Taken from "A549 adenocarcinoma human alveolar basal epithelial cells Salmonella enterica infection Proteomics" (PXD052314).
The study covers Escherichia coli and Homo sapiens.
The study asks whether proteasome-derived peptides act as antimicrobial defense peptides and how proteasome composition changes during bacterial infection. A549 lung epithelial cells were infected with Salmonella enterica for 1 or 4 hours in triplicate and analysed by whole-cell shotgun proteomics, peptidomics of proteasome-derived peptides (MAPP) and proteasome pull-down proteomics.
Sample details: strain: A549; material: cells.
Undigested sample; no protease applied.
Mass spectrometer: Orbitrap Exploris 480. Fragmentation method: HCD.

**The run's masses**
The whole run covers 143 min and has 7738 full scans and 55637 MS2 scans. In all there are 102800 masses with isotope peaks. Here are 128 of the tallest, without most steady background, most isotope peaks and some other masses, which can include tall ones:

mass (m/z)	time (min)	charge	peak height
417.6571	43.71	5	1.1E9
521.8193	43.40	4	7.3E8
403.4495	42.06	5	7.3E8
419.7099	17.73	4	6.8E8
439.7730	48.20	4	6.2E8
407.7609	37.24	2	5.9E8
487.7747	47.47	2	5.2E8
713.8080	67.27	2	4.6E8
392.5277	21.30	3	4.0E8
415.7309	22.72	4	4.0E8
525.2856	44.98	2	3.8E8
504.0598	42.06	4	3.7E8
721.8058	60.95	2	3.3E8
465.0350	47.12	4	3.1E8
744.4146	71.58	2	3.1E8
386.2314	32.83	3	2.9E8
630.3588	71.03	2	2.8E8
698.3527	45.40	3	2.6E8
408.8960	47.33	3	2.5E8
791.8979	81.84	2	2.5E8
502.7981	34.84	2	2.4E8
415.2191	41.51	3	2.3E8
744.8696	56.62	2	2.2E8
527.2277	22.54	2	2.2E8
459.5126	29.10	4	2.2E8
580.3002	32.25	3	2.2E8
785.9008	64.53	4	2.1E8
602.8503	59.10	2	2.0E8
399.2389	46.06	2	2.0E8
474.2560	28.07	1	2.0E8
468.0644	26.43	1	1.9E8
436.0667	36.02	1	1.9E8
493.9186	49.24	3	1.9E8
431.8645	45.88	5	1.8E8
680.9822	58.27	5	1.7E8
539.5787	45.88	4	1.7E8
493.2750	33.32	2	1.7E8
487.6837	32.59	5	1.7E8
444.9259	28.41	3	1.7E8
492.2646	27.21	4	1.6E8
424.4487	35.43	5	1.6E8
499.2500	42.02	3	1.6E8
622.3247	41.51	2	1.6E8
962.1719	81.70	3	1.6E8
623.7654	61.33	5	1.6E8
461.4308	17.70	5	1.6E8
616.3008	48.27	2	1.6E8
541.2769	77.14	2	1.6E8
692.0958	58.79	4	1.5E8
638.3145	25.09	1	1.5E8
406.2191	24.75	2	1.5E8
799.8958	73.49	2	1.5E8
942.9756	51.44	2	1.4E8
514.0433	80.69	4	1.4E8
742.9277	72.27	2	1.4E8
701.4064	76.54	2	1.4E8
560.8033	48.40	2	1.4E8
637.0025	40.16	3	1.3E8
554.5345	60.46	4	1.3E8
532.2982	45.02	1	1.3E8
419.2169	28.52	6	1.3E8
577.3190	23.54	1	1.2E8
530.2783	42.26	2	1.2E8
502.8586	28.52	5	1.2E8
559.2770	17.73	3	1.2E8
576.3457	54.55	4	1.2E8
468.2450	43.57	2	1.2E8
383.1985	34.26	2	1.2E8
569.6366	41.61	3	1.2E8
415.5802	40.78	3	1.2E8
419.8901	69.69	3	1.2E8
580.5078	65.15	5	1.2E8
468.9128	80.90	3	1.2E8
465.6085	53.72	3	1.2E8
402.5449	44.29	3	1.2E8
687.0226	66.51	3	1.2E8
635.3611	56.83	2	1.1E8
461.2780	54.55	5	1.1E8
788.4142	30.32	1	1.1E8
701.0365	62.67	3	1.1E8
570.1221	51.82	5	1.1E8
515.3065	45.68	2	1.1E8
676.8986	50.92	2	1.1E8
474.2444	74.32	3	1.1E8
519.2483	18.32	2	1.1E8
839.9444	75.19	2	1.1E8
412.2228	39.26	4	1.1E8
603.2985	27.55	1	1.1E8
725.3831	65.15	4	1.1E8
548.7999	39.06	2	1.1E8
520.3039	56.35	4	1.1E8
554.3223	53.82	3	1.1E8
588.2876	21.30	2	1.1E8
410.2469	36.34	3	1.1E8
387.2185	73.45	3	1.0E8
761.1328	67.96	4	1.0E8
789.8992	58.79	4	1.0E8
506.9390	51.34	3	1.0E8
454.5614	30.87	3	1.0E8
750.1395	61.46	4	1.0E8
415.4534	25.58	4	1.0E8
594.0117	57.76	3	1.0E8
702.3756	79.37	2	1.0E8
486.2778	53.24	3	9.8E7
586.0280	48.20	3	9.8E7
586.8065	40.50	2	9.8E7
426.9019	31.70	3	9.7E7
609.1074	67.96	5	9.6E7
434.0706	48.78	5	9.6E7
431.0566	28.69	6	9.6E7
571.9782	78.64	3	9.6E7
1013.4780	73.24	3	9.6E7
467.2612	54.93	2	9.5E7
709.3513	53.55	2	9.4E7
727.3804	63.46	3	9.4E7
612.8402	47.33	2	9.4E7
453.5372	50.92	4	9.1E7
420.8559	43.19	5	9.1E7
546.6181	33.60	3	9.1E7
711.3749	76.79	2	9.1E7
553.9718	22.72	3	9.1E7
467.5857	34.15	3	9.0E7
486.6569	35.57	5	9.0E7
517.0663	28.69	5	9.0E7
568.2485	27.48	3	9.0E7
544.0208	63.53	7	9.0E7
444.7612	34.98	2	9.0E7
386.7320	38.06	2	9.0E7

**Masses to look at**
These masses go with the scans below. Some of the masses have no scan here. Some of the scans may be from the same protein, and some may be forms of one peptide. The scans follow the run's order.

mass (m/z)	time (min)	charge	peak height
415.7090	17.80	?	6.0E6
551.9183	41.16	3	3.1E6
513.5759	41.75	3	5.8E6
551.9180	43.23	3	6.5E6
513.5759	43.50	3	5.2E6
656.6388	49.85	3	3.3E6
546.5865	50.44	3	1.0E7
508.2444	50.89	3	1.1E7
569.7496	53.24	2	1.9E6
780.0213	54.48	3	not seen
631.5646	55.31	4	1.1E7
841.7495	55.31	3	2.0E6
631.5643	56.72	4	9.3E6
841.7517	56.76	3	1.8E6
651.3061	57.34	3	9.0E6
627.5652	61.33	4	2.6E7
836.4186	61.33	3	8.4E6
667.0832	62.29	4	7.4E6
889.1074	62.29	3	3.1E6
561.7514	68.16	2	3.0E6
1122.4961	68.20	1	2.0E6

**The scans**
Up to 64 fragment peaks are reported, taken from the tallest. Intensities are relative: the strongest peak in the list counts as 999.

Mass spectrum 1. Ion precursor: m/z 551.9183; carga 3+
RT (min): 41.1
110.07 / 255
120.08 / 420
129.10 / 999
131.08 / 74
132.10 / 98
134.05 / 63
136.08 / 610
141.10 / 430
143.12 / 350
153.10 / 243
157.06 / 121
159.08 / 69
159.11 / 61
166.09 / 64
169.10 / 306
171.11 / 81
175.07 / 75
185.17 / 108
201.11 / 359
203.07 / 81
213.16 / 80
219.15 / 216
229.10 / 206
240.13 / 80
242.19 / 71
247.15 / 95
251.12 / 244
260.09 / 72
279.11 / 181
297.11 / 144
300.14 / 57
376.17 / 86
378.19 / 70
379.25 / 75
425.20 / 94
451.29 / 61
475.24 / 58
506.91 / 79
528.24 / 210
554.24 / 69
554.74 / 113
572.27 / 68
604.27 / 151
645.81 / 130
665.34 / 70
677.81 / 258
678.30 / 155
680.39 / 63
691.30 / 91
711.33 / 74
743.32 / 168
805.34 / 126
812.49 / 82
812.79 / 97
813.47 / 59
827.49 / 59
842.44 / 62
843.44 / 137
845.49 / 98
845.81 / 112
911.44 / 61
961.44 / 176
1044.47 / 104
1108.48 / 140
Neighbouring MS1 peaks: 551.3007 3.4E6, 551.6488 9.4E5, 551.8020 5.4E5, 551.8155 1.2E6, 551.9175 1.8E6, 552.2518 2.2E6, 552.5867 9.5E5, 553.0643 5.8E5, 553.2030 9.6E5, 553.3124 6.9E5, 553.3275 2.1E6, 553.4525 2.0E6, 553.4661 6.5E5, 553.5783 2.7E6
Candidates, best first:
1. APMFVM(ox)GVNHEKYD | 0.99
From: Glyceraldehyde-3-phosphate dehydrogenase (GAPDH, P04406)
Labelled peaks:
y1: 134.05
y2: 297.11
y3: 425.20
y4: 554.24
y5: 691.30
y6: 805.34
y8: 961.44
y9: 1108.48
y9++: 554.74
y10++: 604.27
y11++: 677.81
y12++: 743.32
y13+++: 528.24
b2: 169.10
b3: 300.14
y9-CH4SO: 1044.47
y11-CH4SO++: 645.81
y12-CH4SO++: 711.33
a2: 141.10
internal PMF: 376.17
internal MFV: 378.19
internal PMFV: 475.24
Imm-H: 110.07
Imm-F: 120.08
Imm-Y: 136.08

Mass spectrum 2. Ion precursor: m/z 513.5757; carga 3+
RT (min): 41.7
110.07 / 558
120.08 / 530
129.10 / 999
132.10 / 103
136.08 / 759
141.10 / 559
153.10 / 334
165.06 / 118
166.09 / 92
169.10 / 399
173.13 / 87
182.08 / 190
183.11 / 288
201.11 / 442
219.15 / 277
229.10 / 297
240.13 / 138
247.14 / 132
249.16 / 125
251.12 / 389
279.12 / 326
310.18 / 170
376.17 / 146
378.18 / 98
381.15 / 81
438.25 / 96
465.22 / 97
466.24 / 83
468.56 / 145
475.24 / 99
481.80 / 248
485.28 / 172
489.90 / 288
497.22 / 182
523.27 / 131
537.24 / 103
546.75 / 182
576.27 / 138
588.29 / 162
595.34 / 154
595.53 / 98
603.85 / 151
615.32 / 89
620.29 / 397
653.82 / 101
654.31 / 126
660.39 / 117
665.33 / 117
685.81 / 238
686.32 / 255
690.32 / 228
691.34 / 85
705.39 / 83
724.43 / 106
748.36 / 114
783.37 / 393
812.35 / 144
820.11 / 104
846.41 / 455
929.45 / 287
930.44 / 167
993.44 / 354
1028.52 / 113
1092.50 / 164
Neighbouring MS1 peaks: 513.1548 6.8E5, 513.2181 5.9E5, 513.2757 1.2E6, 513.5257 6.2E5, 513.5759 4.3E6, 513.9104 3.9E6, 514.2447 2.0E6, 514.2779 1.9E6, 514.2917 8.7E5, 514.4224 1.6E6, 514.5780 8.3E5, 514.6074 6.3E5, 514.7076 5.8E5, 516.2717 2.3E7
Relative to scan 1, the neutral mass is about 115.03 Da lighter. Recurring here: that scan's b2. Moved by the same mass: that scan's y2 to 182.08 (y1 here), y3 to 310.18 (y2 here), y5 to 576.27 (y4 here), y6 to 690.32 (y5 here), y8 to 846.41 (y7 here).
Candidates, best first:
1. APMFVM(ox)GVNHEKY | 0.99
From: Glyceraldehyde-3-phosphate dehydrogenase (GAPDH, P04406)
Labelled peaks:
y1: 182.08
y2: 310.18
y4: 576.27
y5: 690.32
y7: 846.41
y8: 993.44
y8++: 497.22
y9: 1092.50
y9++: 546.75
y10++: 620.29
y11++: 685.81
y12+++: 489.90
b2: 169.10
y8-CH4SO: 929.45
y8-CH4SO++: 465.22
y9-CH4SO: 1028.52
y10-CH4SO++: 588.29
y11-CH4SO++: 653.82
a2: 141.10
internal PMF: 376.17
internal MFV: 378.18
Imm-H: 110.07
Imm-F: 120.08
Imm-Y: 136.08
y11-CH4SO++ isotope: 654.31
y11++ isotope: 686.32

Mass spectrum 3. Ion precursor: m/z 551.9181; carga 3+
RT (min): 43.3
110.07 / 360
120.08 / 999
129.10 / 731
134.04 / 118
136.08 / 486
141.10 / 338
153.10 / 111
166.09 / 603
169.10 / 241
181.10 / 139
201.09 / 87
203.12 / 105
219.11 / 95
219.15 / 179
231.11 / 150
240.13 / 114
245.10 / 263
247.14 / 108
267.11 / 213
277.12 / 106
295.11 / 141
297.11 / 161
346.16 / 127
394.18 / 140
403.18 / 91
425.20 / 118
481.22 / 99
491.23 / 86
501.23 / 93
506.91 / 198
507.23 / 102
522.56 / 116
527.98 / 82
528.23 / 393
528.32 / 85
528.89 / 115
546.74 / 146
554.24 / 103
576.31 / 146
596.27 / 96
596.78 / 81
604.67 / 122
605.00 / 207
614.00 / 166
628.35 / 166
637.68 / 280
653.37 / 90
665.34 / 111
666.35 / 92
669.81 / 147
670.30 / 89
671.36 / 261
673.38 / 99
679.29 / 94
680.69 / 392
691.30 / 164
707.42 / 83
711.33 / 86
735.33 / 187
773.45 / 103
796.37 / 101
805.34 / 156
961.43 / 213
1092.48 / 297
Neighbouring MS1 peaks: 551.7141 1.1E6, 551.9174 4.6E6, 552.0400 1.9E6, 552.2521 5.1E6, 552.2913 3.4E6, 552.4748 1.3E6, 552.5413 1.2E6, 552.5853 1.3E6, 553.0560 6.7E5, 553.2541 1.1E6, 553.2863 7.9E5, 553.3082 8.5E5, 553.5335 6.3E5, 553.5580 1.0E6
Same precursor as scan 1, but 2 min later. A modification may sit on another residue here, which would move the fragments between the two sites. Recurring here: scan 1's b2, y1, y2, y3, y4, y5, y6 and y8.
Candidates, best first:
1. APM(ox)FVMGVNHEKYD | 0.99
From: Glyceraldehyde-3-phosphate dehydrogenase (GAPDH, P04406)
Labelled peaks:
y1: 134.04
y2: 297.11
y3: 425.20
y4: 554.24
y5: 691.30
y5++: 346.16
y6: 805.34
y6++: 403.18
y8: 961.43
y8++: 481.22
y9: 1092.48
y9++: 546.74
y10++: 596.27
y11++: 669.81
b2: 169.10
y6-H2O++: 394.18
a2: 141.10
internal PM(ox)FVMG: 679.29
Imm-H: 110.07
Imm-F: 120.08
Imm-Y: 136.08

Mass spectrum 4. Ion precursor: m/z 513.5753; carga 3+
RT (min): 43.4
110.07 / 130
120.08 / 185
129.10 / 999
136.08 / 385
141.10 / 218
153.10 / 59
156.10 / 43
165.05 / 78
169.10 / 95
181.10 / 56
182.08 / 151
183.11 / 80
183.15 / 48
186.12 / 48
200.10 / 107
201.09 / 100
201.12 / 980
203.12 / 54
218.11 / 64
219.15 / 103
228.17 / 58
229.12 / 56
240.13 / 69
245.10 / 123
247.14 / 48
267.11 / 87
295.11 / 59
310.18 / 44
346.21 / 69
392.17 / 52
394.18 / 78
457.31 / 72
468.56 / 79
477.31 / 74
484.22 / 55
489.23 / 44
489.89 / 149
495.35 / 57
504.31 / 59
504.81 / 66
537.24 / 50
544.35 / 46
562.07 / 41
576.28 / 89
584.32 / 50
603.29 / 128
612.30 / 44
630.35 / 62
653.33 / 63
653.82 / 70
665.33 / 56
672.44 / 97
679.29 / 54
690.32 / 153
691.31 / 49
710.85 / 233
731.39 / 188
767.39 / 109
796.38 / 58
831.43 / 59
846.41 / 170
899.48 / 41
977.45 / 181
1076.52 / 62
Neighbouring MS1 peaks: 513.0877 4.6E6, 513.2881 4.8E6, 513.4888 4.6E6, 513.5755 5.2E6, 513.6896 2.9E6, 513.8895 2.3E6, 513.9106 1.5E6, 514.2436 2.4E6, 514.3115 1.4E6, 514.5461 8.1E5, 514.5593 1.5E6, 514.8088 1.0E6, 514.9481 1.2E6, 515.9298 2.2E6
The same precursor as scan 2, but 2 min later. A modification may sit on another residue here, which would move the fragments between the two sites. Shared peaks include that scan's b2, y1, y2, y4, y5 and y7.
Candidates, best first:
1. APM(ox)FVMGVNHEKY | 0.99
From: Glyceraldehyde-3-phosphate dehydrogenase (GAPDH, P04406)
Labelled peaks:
y1: 182.08
y2: 310.18
y4: 576.28
y5: 690.32
y7: 846.41
y8: 977.45
y8++: 489.23
y9: 1076.52
y10++: 612.30
b2: 169.10
y10-H2O++: 603.29
a2: 141.10
internal PM(ox)F: 392.17
internal M(ox)FV: 394.18
internal PM(ox)FVMG: 679.29
Imm-H: 110.07
Imm-F: 120.08
Imm-Y: 136.08

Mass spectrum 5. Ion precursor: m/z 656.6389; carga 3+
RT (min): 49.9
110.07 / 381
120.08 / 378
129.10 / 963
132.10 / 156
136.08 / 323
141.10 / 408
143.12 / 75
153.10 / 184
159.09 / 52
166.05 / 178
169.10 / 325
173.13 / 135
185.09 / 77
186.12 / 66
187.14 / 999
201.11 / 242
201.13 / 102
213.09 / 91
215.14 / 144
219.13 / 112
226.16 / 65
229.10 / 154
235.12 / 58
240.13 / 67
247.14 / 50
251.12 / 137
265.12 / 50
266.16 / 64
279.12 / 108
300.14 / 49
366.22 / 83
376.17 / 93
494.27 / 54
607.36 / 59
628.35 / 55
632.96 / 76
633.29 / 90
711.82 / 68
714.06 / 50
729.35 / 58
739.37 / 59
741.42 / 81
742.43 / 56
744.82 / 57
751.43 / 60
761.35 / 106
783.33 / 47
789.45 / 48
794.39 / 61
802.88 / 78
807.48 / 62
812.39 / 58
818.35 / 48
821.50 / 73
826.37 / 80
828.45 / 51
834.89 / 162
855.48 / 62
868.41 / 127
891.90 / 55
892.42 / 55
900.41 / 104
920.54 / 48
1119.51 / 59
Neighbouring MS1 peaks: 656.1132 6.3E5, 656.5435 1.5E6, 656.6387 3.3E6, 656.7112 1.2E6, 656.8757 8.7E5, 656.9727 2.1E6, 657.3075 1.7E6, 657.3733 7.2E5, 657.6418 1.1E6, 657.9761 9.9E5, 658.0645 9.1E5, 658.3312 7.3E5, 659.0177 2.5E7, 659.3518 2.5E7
Compared with scan 1, the neutral mass is about 314.16 Da heavier. Recurring here: that scan's b2 and b3. Moved by the same mass, divided by the ion's charge: scan 1's y3 to 739.37 (y6 here), y4 to 868.41 (y7 here), y6 to 1119.51 (y9 here), y9++ to 711.82 (y12++ here), y10++ to 761.35 (y13++ here).
Candidates, best first:
1. APMFVM(ox)GVNHEKYDNSL | 0.99
From: Glyceraldehyde-3-phosphate dehydrogenase (GAPDH, P04406)
Labelled peaks:
y1: 132.10
y2: 219.13
y6: 739.37
y7: 868.41
y9: 1119.51
y12++: 711.82
y13++: 761.35
y14++: 834.89
y15++: 900.41
y16+++: 632.96
b2: 169.10
b3: 300.14
y2-H2O: 201.13
y14-NH3++: 826.37
y15-NH3++: 891.90
a2: 141.10
internal PMF: 376.17
Imm-H: 110.07
Imm-F: 120.08
Imm-Y: 136.08

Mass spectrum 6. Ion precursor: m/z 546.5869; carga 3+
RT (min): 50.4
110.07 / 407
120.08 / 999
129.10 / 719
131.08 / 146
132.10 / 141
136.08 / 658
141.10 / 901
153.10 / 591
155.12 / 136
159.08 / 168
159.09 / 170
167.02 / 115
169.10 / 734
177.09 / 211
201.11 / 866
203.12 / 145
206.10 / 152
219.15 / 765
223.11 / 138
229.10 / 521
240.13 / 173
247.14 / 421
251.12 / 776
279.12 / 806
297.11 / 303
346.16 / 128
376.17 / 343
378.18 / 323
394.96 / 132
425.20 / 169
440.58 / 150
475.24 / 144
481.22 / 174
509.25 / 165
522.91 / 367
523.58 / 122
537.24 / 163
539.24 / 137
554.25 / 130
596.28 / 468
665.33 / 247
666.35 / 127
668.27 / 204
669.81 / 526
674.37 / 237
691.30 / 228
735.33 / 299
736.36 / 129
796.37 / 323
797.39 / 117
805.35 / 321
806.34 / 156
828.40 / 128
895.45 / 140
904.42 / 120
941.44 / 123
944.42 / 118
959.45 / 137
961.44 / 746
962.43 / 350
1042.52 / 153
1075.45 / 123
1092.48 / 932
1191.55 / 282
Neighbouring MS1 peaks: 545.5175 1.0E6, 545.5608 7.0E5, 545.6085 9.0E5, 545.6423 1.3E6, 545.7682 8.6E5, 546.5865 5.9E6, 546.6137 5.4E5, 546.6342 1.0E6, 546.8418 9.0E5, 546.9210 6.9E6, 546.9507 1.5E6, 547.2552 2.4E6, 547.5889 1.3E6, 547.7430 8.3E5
Against scan 3, this peptide measures about 15.99 Da lighter. Recurring here: scan 3's y5, y5++, y6, y8, y8++, y9, y10++ and y11++.
Candidates, best first:
1. APMFVMGVNHEKYD | 0.99
From: Glyceraldehyde-3-phosphate dehydrogenase (GAPDH, P04406)
Labelled peaks:
y2: 297.11
y3: 425.20
y4: 554.25
y5: 691.30
y5++: 346.16
y6: 805.35
y7: 904.42
y8: 961.44
y8++: 481.22
y9: 1092.48
y10: 1191.55
y10++: 596.28
y11++: 669.81
y12++: 735.33
y13+++: 522.91
b2: 169.10
y8-NH3: 944.42
y9-NH3: 1075.45
a2: 141.10
internal PM-CO: 201.11
internal FV-CO: 219.15
internal PM: 229.10
internal FV: 247.14
internal MF-CO: 251.12
internal MF: 279.12
internal PMF: 376.17
internal MFV: 378.18
internal PMFV: 475.24
internal NHEK: 509.25
Imm-H: 110.07
Imm-F: 120.08
Imm-Y: 136.08

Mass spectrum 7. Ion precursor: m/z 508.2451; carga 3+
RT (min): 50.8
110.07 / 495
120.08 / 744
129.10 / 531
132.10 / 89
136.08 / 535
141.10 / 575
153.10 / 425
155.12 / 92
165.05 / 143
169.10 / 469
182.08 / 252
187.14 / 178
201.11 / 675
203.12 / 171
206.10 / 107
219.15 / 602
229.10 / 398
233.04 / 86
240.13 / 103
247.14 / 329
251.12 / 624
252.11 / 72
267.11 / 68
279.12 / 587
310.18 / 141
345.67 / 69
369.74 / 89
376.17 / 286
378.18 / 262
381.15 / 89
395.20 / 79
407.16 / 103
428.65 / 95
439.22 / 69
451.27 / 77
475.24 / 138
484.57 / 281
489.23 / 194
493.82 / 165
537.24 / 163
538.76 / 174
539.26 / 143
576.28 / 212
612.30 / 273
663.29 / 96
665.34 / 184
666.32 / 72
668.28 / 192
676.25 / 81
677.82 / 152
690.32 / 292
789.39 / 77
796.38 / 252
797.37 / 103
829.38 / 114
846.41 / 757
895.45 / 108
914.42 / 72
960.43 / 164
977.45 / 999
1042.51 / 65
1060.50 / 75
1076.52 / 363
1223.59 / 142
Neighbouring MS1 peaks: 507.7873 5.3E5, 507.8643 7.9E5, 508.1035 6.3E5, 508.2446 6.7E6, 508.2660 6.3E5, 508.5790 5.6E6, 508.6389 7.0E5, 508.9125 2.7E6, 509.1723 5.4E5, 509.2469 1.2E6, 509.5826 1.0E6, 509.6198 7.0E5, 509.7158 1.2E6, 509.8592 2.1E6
Against scan 4, this peptide measures about 15.99 Da lighter. Shared peaks include scan 4's y2, y4, y5, y7, y8, y8++, y9 and y10++.
Candidates, best first:
1. APMFVMGVNHEKY | 0.99
From: Glyceraldehyde-3-phosphate dehydrogenase (GAPDH, P04406)
Labelled peaks:
y1: 182.08
y2: 310.18
y3: 439.22
y4: 576.28
y5: 690.32
y5++: 345.67
y6: 789.39
y7: 846.41
y8: 977.45
y8++: 489.23
y9: 1076.52
y9++: 538.76
y10: 1223.59
y10++: 612.30
y11++: 677.82
y12+++: 484.57
b2: 169.10
y7-NH3: 829.38
y8-NH3: 960.43
a2: 141.10
internal PM-CO: 201.11
internal FV-CO: 219.15
internal PM: 229.10
internal FV: 247.14
internal MF-CO: 251.12
internal NH: 252.11
internal HE: 267.11
internal MF: 279.12
internal PMF: 376.17
internal MFV: 378.18
internal NHE: 381.15
internal HEK: 395.20
internal PMFV: 475.24
Imm-H: 110.07
Imm-F: 120.08
Imm-Y: 136.08

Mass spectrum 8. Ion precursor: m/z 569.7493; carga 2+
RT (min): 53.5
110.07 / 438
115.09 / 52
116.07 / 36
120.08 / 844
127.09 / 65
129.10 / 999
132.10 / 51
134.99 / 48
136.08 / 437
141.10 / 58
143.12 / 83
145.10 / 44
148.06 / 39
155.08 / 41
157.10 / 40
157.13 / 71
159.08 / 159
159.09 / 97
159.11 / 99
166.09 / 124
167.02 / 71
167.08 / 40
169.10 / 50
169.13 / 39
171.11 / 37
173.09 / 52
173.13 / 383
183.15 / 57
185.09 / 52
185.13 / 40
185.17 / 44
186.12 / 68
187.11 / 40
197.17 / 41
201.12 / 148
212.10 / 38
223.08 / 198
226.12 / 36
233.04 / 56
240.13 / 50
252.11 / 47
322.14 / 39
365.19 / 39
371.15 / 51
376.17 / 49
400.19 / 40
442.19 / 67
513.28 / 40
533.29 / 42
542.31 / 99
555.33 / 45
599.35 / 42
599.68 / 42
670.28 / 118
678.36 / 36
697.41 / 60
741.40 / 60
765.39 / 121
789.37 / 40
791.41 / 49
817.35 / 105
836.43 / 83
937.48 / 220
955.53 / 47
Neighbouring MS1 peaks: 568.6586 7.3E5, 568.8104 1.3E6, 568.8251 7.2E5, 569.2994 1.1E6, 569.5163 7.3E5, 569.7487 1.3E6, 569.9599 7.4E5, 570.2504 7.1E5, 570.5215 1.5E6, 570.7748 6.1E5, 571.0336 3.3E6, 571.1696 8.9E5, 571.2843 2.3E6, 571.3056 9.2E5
Candidates, best first:
1. PSADAPMFVM(ox)G | 0.99
From: Glyceraldehyde-3-phosphate dehydrogenase (GAPDH, P04406)
Labelled peaks:
y2: 223.08
y3: 322.14
b2: 185.09
b4: 371.15
b5: 442.19
b7: 670.28
b8: 817.35
y2-CH4SO: 159.08
b2-H2O: 167.08
a2: 157.10
internal PMF: 376.17
Imm-F: 120.08

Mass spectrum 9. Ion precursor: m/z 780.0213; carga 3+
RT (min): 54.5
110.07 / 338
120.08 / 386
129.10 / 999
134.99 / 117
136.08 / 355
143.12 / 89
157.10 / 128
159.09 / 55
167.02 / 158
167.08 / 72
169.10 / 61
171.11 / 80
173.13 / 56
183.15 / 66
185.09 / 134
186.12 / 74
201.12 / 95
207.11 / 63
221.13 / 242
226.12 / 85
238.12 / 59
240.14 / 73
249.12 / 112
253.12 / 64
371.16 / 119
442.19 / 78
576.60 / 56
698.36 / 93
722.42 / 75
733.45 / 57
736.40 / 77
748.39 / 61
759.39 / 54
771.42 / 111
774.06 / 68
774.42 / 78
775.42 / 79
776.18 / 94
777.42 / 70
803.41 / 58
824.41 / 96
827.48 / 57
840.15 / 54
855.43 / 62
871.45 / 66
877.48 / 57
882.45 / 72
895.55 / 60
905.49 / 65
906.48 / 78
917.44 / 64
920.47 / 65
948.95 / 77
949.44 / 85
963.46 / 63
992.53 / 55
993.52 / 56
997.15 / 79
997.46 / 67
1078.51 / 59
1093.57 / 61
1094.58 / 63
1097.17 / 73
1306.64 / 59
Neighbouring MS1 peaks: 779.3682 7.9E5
Candidates, best first:
1. PSADAPMFVM(ox)GVNHEKYDNSL | 0.40
2. PSADAPM(ox)FVMGVNHEKYDNSL | 0.20
These differ only in where the modification sits.
From: Glyceraldehyde-3-phosphate dehydrogenase (GAPDH, P04406), if the peptide is right
Labelled peaks (first sequence):
y16++: 948.95
b2: 185.09
b4: 371.16
b5: 442.19
y2-H2O: 201.12
b2-H2O: 167.08
b3-H2O: 238.12
a2: 157.10
Imm-H: 110.07
Imm-F: 120.08
Imm-Y: 136.08

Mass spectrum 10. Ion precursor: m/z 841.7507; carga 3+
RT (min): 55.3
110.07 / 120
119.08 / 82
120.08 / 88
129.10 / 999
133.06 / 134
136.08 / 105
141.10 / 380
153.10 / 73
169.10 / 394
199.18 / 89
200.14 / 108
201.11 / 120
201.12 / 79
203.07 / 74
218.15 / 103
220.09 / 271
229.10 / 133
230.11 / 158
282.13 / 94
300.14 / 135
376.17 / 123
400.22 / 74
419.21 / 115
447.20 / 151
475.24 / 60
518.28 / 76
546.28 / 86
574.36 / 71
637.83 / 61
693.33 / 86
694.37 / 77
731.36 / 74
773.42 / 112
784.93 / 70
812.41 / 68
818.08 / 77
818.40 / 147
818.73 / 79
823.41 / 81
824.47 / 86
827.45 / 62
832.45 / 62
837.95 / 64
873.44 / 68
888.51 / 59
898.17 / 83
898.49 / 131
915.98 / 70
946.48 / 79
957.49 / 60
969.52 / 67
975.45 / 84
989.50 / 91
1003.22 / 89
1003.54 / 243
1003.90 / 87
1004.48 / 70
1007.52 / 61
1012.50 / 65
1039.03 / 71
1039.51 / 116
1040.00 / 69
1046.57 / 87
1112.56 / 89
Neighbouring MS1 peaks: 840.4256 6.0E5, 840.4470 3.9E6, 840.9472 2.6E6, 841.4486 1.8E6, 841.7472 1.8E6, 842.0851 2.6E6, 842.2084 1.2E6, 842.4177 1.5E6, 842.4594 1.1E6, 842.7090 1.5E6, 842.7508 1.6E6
Relative to scan 5, the neutral mass is about 555.34 Da heavier. The peaks in common include scan 5's b2 and b3. Shifted by that mass, divided by the ion's charge: scan 5's y12++ to 989.50 (y17++ here), y13++ to 1039.03 (y18++ here), y14++ to 1112.56 (y19++ here).
Candidates, best first:
1. APMFVM(ox)GVNHEKYDNSLKIISN | 0.99
From: Glyceraldehyde-3-phosphate dehydrogenase (GAPDH, P04406)
Labelled peaks:
y1: 133.06
y2: 220.09
y5: 574.36
y8: 888.51
y9: 1003.54
y16++: 915.98
y17++: 989.50
y18++: 1039.03
y19++: 1112.56
b2: 169.10
b3: 300.14
b4: 447.20
b5: 546.28
b17++: 975.45
b18++: 1039.51
y2-NH3: 203.07
y17-CH4SO++: 957.49
b3-H2O: 282.13
a2: 141.10
a4: 419.21
a5: 518.28
internal PMF: 376.17
internal PMFV: 475.24
Imm-H: 110.07
Imm-F: 120.08
Imm-Y: 136.08

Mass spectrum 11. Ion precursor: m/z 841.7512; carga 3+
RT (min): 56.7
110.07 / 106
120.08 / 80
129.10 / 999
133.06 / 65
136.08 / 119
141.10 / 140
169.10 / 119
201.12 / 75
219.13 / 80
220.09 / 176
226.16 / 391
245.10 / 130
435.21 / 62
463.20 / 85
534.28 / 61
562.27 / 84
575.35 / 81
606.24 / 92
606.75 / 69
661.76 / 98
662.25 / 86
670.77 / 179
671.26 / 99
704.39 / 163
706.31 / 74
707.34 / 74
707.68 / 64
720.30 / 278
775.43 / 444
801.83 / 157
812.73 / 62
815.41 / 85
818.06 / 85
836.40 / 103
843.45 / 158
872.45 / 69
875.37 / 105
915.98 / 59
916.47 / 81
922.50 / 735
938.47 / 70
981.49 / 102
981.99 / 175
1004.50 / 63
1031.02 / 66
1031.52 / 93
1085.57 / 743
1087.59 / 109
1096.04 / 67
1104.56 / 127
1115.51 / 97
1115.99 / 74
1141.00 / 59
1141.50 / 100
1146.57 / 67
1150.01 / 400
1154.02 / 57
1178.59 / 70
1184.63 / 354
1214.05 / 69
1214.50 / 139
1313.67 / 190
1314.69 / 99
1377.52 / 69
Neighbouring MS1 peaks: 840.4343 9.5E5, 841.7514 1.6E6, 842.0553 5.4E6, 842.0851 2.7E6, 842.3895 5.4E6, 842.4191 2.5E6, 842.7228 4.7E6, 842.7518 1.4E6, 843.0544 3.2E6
Same precursor as scan 10. A modification may sit on another residue here, which would move the fragments between the two sites. Recurring here: that scan's b2, y1, y2 and y16++.
Candidates, best first:
1. APM(ox)FVMGVNHEKYDNSLKIISN | 0.90
From: Glyceraldehyde-3-phosphate dehydrogenase (GAPDH, P04406)
Labelled peaks:
y1: 133.06
y2: 220.09
y16++: 915.98
y17++: 981.49
y18++: 1031.02
y19++: 1104.56
b2: 169.10
b4: 463.20
b5: 562.27
b19++: 1096.04
a2: 141.10
a4: 435.21
a5: 534.28
Imm-H: 110.07
Imm-F: 120.08
Imm-Y: 136.08
y17++ isotope: 981.99
y18++ isotope: 1031.52

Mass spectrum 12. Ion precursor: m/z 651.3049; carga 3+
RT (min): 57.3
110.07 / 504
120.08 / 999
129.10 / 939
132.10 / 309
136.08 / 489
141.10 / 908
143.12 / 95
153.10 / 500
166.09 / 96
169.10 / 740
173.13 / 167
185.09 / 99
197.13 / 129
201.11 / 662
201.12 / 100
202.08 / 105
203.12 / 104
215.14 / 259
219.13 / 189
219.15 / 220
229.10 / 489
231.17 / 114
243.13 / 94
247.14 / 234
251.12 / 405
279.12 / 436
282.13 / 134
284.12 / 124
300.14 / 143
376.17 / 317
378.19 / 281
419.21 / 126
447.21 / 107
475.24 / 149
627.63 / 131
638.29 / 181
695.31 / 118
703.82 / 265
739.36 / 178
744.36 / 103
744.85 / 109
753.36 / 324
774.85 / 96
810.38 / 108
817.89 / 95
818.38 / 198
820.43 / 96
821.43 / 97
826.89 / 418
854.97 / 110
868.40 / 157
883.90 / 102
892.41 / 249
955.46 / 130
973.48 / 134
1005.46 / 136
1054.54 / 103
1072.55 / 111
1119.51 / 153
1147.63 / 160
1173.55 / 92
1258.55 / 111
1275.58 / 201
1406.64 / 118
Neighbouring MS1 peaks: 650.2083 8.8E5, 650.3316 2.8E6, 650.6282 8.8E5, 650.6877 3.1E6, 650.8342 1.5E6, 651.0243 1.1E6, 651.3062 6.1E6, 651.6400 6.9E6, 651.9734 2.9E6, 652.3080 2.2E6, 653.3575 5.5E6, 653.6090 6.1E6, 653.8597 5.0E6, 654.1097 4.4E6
Compared with scan 5, the neutral mass is about 16.00 Da lighter. The peaks in common include that scan's b2, b3, y1, y6, y7 and y9. Shifted by that mass, divided by the ion's charge: that scan's y12++ to 703.82, y13++ to 753.36, y14++ to 826.89, y15++ to 892.41, y16+++ to 627.63.
Candidates, best first:
1. APMFVMGVNHEKYDNSL | 0.99
From: Glyceraldehyde-3-phosphate dehydrogenase (GAPDH, P04406)
Labelled peaks:
y1: 132.10
y6: 739.36
y7: 868.40
y8: 1005.46
y9: 1119.51
y11: 1275.58
y11++: 638.29
y12: 1406.64
y12++: 703.82
y13++: 753.36
y14++: 826.89
y15++: 892.41
y16+++: 627.63
b2: 169.10
b3: 300.14
b4: 447.21
b14++: 810.38
y2-H2O: 201.12
y11-NH3: 1258.55
y12-NH3++: 695.31
y13-H2O++: 744.36
y13-NH3++: 744.85
y14-H2O++: 817.89
y14-NH3++: 818.38
y15-NH3++: 883.90
b3-H2O: 282.13
a2: 141.10
a4: 419.21
internal PM-CO: 201.11
internal NS: 202.08
internal FV-CO: 219.15
internal PM: 229.10
internal FV: 247.14
internal MF-CO: 251.12
internal MF: 279.12
internal PMF: 376.17
internal MFV: 378.19
internal PMFV: 475.24
Imm-H: 110.07
Imm-F: 120.08
Imm-Y: 136.08

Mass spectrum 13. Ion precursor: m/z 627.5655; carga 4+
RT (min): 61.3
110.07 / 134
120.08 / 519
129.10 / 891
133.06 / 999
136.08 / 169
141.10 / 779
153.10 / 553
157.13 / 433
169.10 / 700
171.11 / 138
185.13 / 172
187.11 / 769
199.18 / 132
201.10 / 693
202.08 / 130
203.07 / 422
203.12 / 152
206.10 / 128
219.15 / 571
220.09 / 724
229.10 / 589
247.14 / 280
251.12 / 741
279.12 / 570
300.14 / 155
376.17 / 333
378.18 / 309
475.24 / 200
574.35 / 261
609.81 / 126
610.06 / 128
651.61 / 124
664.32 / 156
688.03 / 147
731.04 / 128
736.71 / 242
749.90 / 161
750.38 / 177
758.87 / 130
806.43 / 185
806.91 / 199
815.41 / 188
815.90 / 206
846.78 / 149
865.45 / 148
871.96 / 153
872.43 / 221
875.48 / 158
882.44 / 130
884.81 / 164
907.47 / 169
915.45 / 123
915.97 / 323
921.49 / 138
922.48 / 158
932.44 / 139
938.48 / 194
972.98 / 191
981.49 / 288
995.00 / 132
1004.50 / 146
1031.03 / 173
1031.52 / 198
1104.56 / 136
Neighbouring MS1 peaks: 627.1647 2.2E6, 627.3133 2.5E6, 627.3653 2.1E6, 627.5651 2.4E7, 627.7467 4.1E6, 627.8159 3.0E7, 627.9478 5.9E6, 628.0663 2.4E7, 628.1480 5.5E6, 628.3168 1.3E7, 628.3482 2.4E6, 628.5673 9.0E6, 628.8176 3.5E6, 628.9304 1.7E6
Against scan 10, the neutral mass is about 16.00 Da lighter. The peaks in common include scan 10's b2, b3, y1, y2, y5 and y16++. Shifted by that mass, divided by the ion's charge: scan 10's y17++ to 981.49, y18++ to 1031.03, y19++ to 1104.56.
Candidates, best first:
1. APMFVMGVNHEKYDNSLKIISN | 0.90
From: Glyceraldehyde-3-phosphate dehydrogenase (GAPDH, P04406)
Labelled peaks:
y1: 133.06
y2: 220.09
y5: 574.35
y16++: 915.97
y17++: 981.49
y18++: 1031.03
y19++: 1104.56
y19+++: 736.71
y21++++: 609.81
b2: 169.10
b3: 300.14
y2-H2O: 202.08
y2-NH3: 203.07
y17-NH3++: 972.98
a2: 141.10
internal PMF: 376.17
internal MFV: 378.18
internal PMFV: 475.24
Imm-H: 110.07
Imm-F: 120.08
Imm-Y: 136.08
y21++++ isotope: 610.06

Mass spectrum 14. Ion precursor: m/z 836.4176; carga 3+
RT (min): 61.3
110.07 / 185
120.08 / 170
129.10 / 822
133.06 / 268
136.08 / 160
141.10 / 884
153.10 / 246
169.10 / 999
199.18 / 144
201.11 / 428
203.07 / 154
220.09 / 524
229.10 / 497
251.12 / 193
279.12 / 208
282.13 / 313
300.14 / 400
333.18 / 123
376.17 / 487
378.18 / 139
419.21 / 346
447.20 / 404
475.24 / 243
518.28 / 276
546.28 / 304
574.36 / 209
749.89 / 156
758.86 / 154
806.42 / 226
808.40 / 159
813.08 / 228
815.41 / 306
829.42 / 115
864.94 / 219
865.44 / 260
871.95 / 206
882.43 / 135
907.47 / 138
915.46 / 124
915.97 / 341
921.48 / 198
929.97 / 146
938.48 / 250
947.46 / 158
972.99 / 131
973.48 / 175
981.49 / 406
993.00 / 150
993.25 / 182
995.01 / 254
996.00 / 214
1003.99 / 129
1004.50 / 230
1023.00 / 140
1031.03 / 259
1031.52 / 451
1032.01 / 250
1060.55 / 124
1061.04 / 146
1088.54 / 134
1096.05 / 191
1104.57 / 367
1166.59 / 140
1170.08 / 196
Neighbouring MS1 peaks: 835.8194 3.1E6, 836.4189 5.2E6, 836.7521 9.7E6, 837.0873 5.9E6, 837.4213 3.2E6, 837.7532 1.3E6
Same neutral mass as scan 13, at another charge and at about the same time. Shared peaks include that scan's b3, y1, y2, y5, y16++, y17++, y18++ and y19++.
Candidates, best first:
1. APMFVMGVNHEKYDNSLKIISN | 0.99
From: Glyceraldehyde-3-phosphate dehydrogenase (GAPDH, P04406)
Labelled peaks:
y1: 133.06
y2: 220.09
y3: 333.18
y5: 574.36
y10: 1166.59
y16++: 915.97
y17++: 981.49
y18++: 1031.03
y19++: 1104.57
y20++: 1170.08
b2: 169.10
b3: 300.14
b4: 447.20
b5: 546.28
y2-NH3: 203.07
y14-NH3++: 829.42
y16-NH3++: 907.47
y17-NH3++: 972.99
y19-NH3++: 1096.05
b3-H2O: 282.13
b8-H2O: 815.41
a2: 141.10
a4: 419.21
a5: 518.28
internal PM-CO: 201.11
internal PM: 229.10
internal MF-CO: 251.12
internal MF: 279.12
internal PMF: 376.17
internal MFV: 378.18
internal PMFV: 475.24
Imm-H: 110.07
Imm-F: 120.08
Imm-Y: 136.08
y17-NH3++ isotope: 973.48

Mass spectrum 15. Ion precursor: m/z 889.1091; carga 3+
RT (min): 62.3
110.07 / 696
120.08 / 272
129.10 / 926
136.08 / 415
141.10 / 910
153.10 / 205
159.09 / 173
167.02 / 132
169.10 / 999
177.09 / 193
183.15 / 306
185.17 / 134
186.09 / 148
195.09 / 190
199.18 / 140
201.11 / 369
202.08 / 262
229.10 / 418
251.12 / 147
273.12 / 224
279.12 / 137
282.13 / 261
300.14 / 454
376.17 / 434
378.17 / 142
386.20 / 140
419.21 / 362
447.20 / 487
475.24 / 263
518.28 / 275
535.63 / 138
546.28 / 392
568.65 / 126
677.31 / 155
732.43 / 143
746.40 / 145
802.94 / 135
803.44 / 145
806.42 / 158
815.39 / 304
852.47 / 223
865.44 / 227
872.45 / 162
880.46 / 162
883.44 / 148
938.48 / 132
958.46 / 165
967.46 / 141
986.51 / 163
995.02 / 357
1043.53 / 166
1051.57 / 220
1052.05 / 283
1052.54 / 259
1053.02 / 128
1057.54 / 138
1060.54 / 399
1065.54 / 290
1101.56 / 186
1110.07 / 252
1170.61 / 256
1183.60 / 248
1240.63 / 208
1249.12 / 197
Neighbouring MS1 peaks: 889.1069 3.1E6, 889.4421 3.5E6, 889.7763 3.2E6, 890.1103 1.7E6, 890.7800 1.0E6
Against scan 13, this peptide measures about 158.07 Da heavier. The peaks in common include that scan's b2 and b3. Moved by the same mass, divided by the ion's charge: scan 13's y2 to 378.17 (y4 here), y5 to 732.43 (y7 here), y16++ to 995.02 (y18++ here), y17++ to 1060.54 (y19++ here), y18++ to 1110.07 (y20++ here).
Candidates, best first:
1. APMFVMGVNHEKYDNSLKIISNAS | 0.90
From: Glyceraldehyde-3-phosphate dehydrogenase (GAPDH, P04406)
Labelled peaks:
y2: 177.09
y4: 378.17
y7: 732.43
y18++: 995.02
y19++: 1060.54
y20++: 1110.07
y21++: 1183.60
y22++: 1249.12
b2: 169.10
b3: 300.14
b4: 447.20
b5: 546.28
b6: 677.31
b17++: 967.46
y3-H2O: 273.12
y18-NH3++: 986.51
y20-NH3++: 1101.56
y22-NH3++: 1240.63
b3-H2O: 282.13
b8-H2O: 815.39
b17-H2O++: 958.46
a2: 141.10
a4: 419.21
a5: 518.28
prec-NH3+++: 883.44
internal NA: 186.09
internal PM-CO: 201.11
internal NS: 202.08
internal PM: 229.10
internal MF-CO: 251.12
internal MF: 279.12
internal PMF: 376.17
internal ISNA: 386.20
internal PMFV: 475.24
Imm-H: 110.07
Imm-F: 120.08
Imm-Y: 136.08

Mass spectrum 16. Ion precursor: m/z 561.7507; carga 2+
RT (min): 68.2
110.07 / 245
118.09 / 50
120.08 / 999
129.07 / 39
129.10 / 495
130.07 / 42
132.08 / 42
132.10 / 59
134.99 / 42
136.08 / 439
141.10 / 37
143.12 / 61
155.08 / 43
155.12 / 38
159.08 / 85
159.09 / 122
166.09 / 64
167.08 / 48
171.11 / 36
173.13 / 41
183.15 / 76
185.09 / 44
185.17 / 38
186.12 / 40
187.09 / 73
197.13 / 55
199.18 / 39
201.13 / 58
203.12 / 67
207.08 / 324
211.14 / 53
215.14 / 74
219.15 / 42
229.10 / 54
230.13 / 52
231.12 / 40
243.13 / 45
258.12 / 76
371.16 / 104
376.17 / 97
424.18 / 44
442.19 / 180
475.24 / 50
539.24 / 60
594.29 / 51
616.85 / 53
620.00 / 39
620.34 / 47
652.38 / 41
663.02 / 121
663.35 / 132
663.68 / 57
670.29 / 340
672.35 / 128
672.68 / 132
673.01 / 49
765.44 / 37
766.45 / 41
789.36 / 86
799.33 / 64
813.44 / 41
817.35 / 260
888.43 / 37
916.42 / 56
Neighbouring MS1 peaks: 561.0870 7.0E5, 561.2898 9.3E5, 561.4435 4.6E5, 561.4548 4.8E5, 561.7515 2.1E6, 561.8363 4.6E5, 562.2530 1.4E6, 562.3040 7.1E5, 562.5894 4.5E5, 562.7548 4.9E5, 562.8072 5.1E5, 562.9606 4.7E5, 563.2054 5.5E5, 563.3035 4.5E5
Against scan 8, this peptide measures about 16.00 Da lighter. The peaks in common include that scan's b2, b4, b5, b7 and b8. Moved by the same mass: scan 8's y2 to 207.08.
Candidates, best first:
1. PSADAPMFVMG | 0.99
From: Glyceraldehyde-3-phosphate dehydrogenase (GAPDH, P04406)
Labelled peaks:
y2: 207.08
b2: 185.09
b4: 371.16
b5: 442.19
b6: 539.24
b7: 670.29
b8: 817.35
b9: 916.42
b2-H2O: 167.08
b5-H2O: 424.18
a8: 789.36
a9: 888.43
internal PMF: 376.17
internal PMFV: 475.24
Imm-F: 120.08

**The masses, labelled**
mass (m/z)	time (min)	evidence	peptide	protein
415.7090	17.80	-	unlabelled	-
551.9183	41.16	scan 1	APMFVM(ox)GVNHEKYD	GAPDH
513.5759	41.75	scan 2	APMFVM(ox)GVNHEKY	GAPDH
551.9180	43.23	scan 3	APM(ox)FVMGVNHEKYD	GAPDH
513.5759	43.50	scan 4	APM(ox)FVMGVNHEKY	GAPDH
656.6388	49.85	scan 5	APMFVM(ox)GVNHEKYDNSL	GAPDH
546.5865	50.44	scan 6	APMFVMGVNHEKYD	GAPDH
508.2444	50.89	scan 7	APMFVMGVNHEKY	GAPDH
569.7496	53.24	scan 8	PSADAPMFVM(ox)G	GAPDH
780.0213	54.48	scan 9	PSADAPMFVM(ox)GVNHEKYDNSL (only a guess)	GAPDH, if the peptide is right
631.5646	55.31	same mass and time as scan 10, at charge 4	APMFVM(ox)GVNHEKYDNSLKIISN	GAPDH
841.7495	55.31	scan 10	APMFVM(ox)GVNHEKYDNSLKIISN	GAPDH
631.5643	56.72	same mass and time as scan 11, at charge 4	APM(ox)FVMGVNHEKYDNSLKIISN	GAPDH
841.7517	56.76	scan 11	APM(ox)FVMGVNHEKYDNSLKIISN	GAPDH
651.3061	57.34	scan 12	APMFVMGVNHEKYDNSL	GAPDH
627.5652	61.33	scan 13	APMFVMGVNHEKYDNSLKIISN	GAPDH
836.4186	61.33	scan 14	APMFVMGVNHEKYDNSLKIISN	GAPDH
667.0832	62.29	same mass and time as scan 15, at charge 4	APMFVMGVNHEKYDNSLKIISNAS	GAPDH
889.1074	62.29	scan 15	APMFVMGVNHEKYDNSLKIISNAS	GAPDH
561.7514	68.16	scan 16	PSADAPMFVMG	GAPDH
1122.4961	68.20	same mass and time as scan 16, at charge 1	PSADAPMFVMG	GAPDH

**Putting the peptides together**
- Scans 1, 2, 3, 4, 5, 6, 7, 8, 10, 11, 12, 13, 14, 15 and 16: 6 peptides of Glyceraldehyde-3-phosphate dehydrogenase (GAPDH, P04406). These scans cover residues 124-151 of its 335 residues. Scan 9 may belong here too.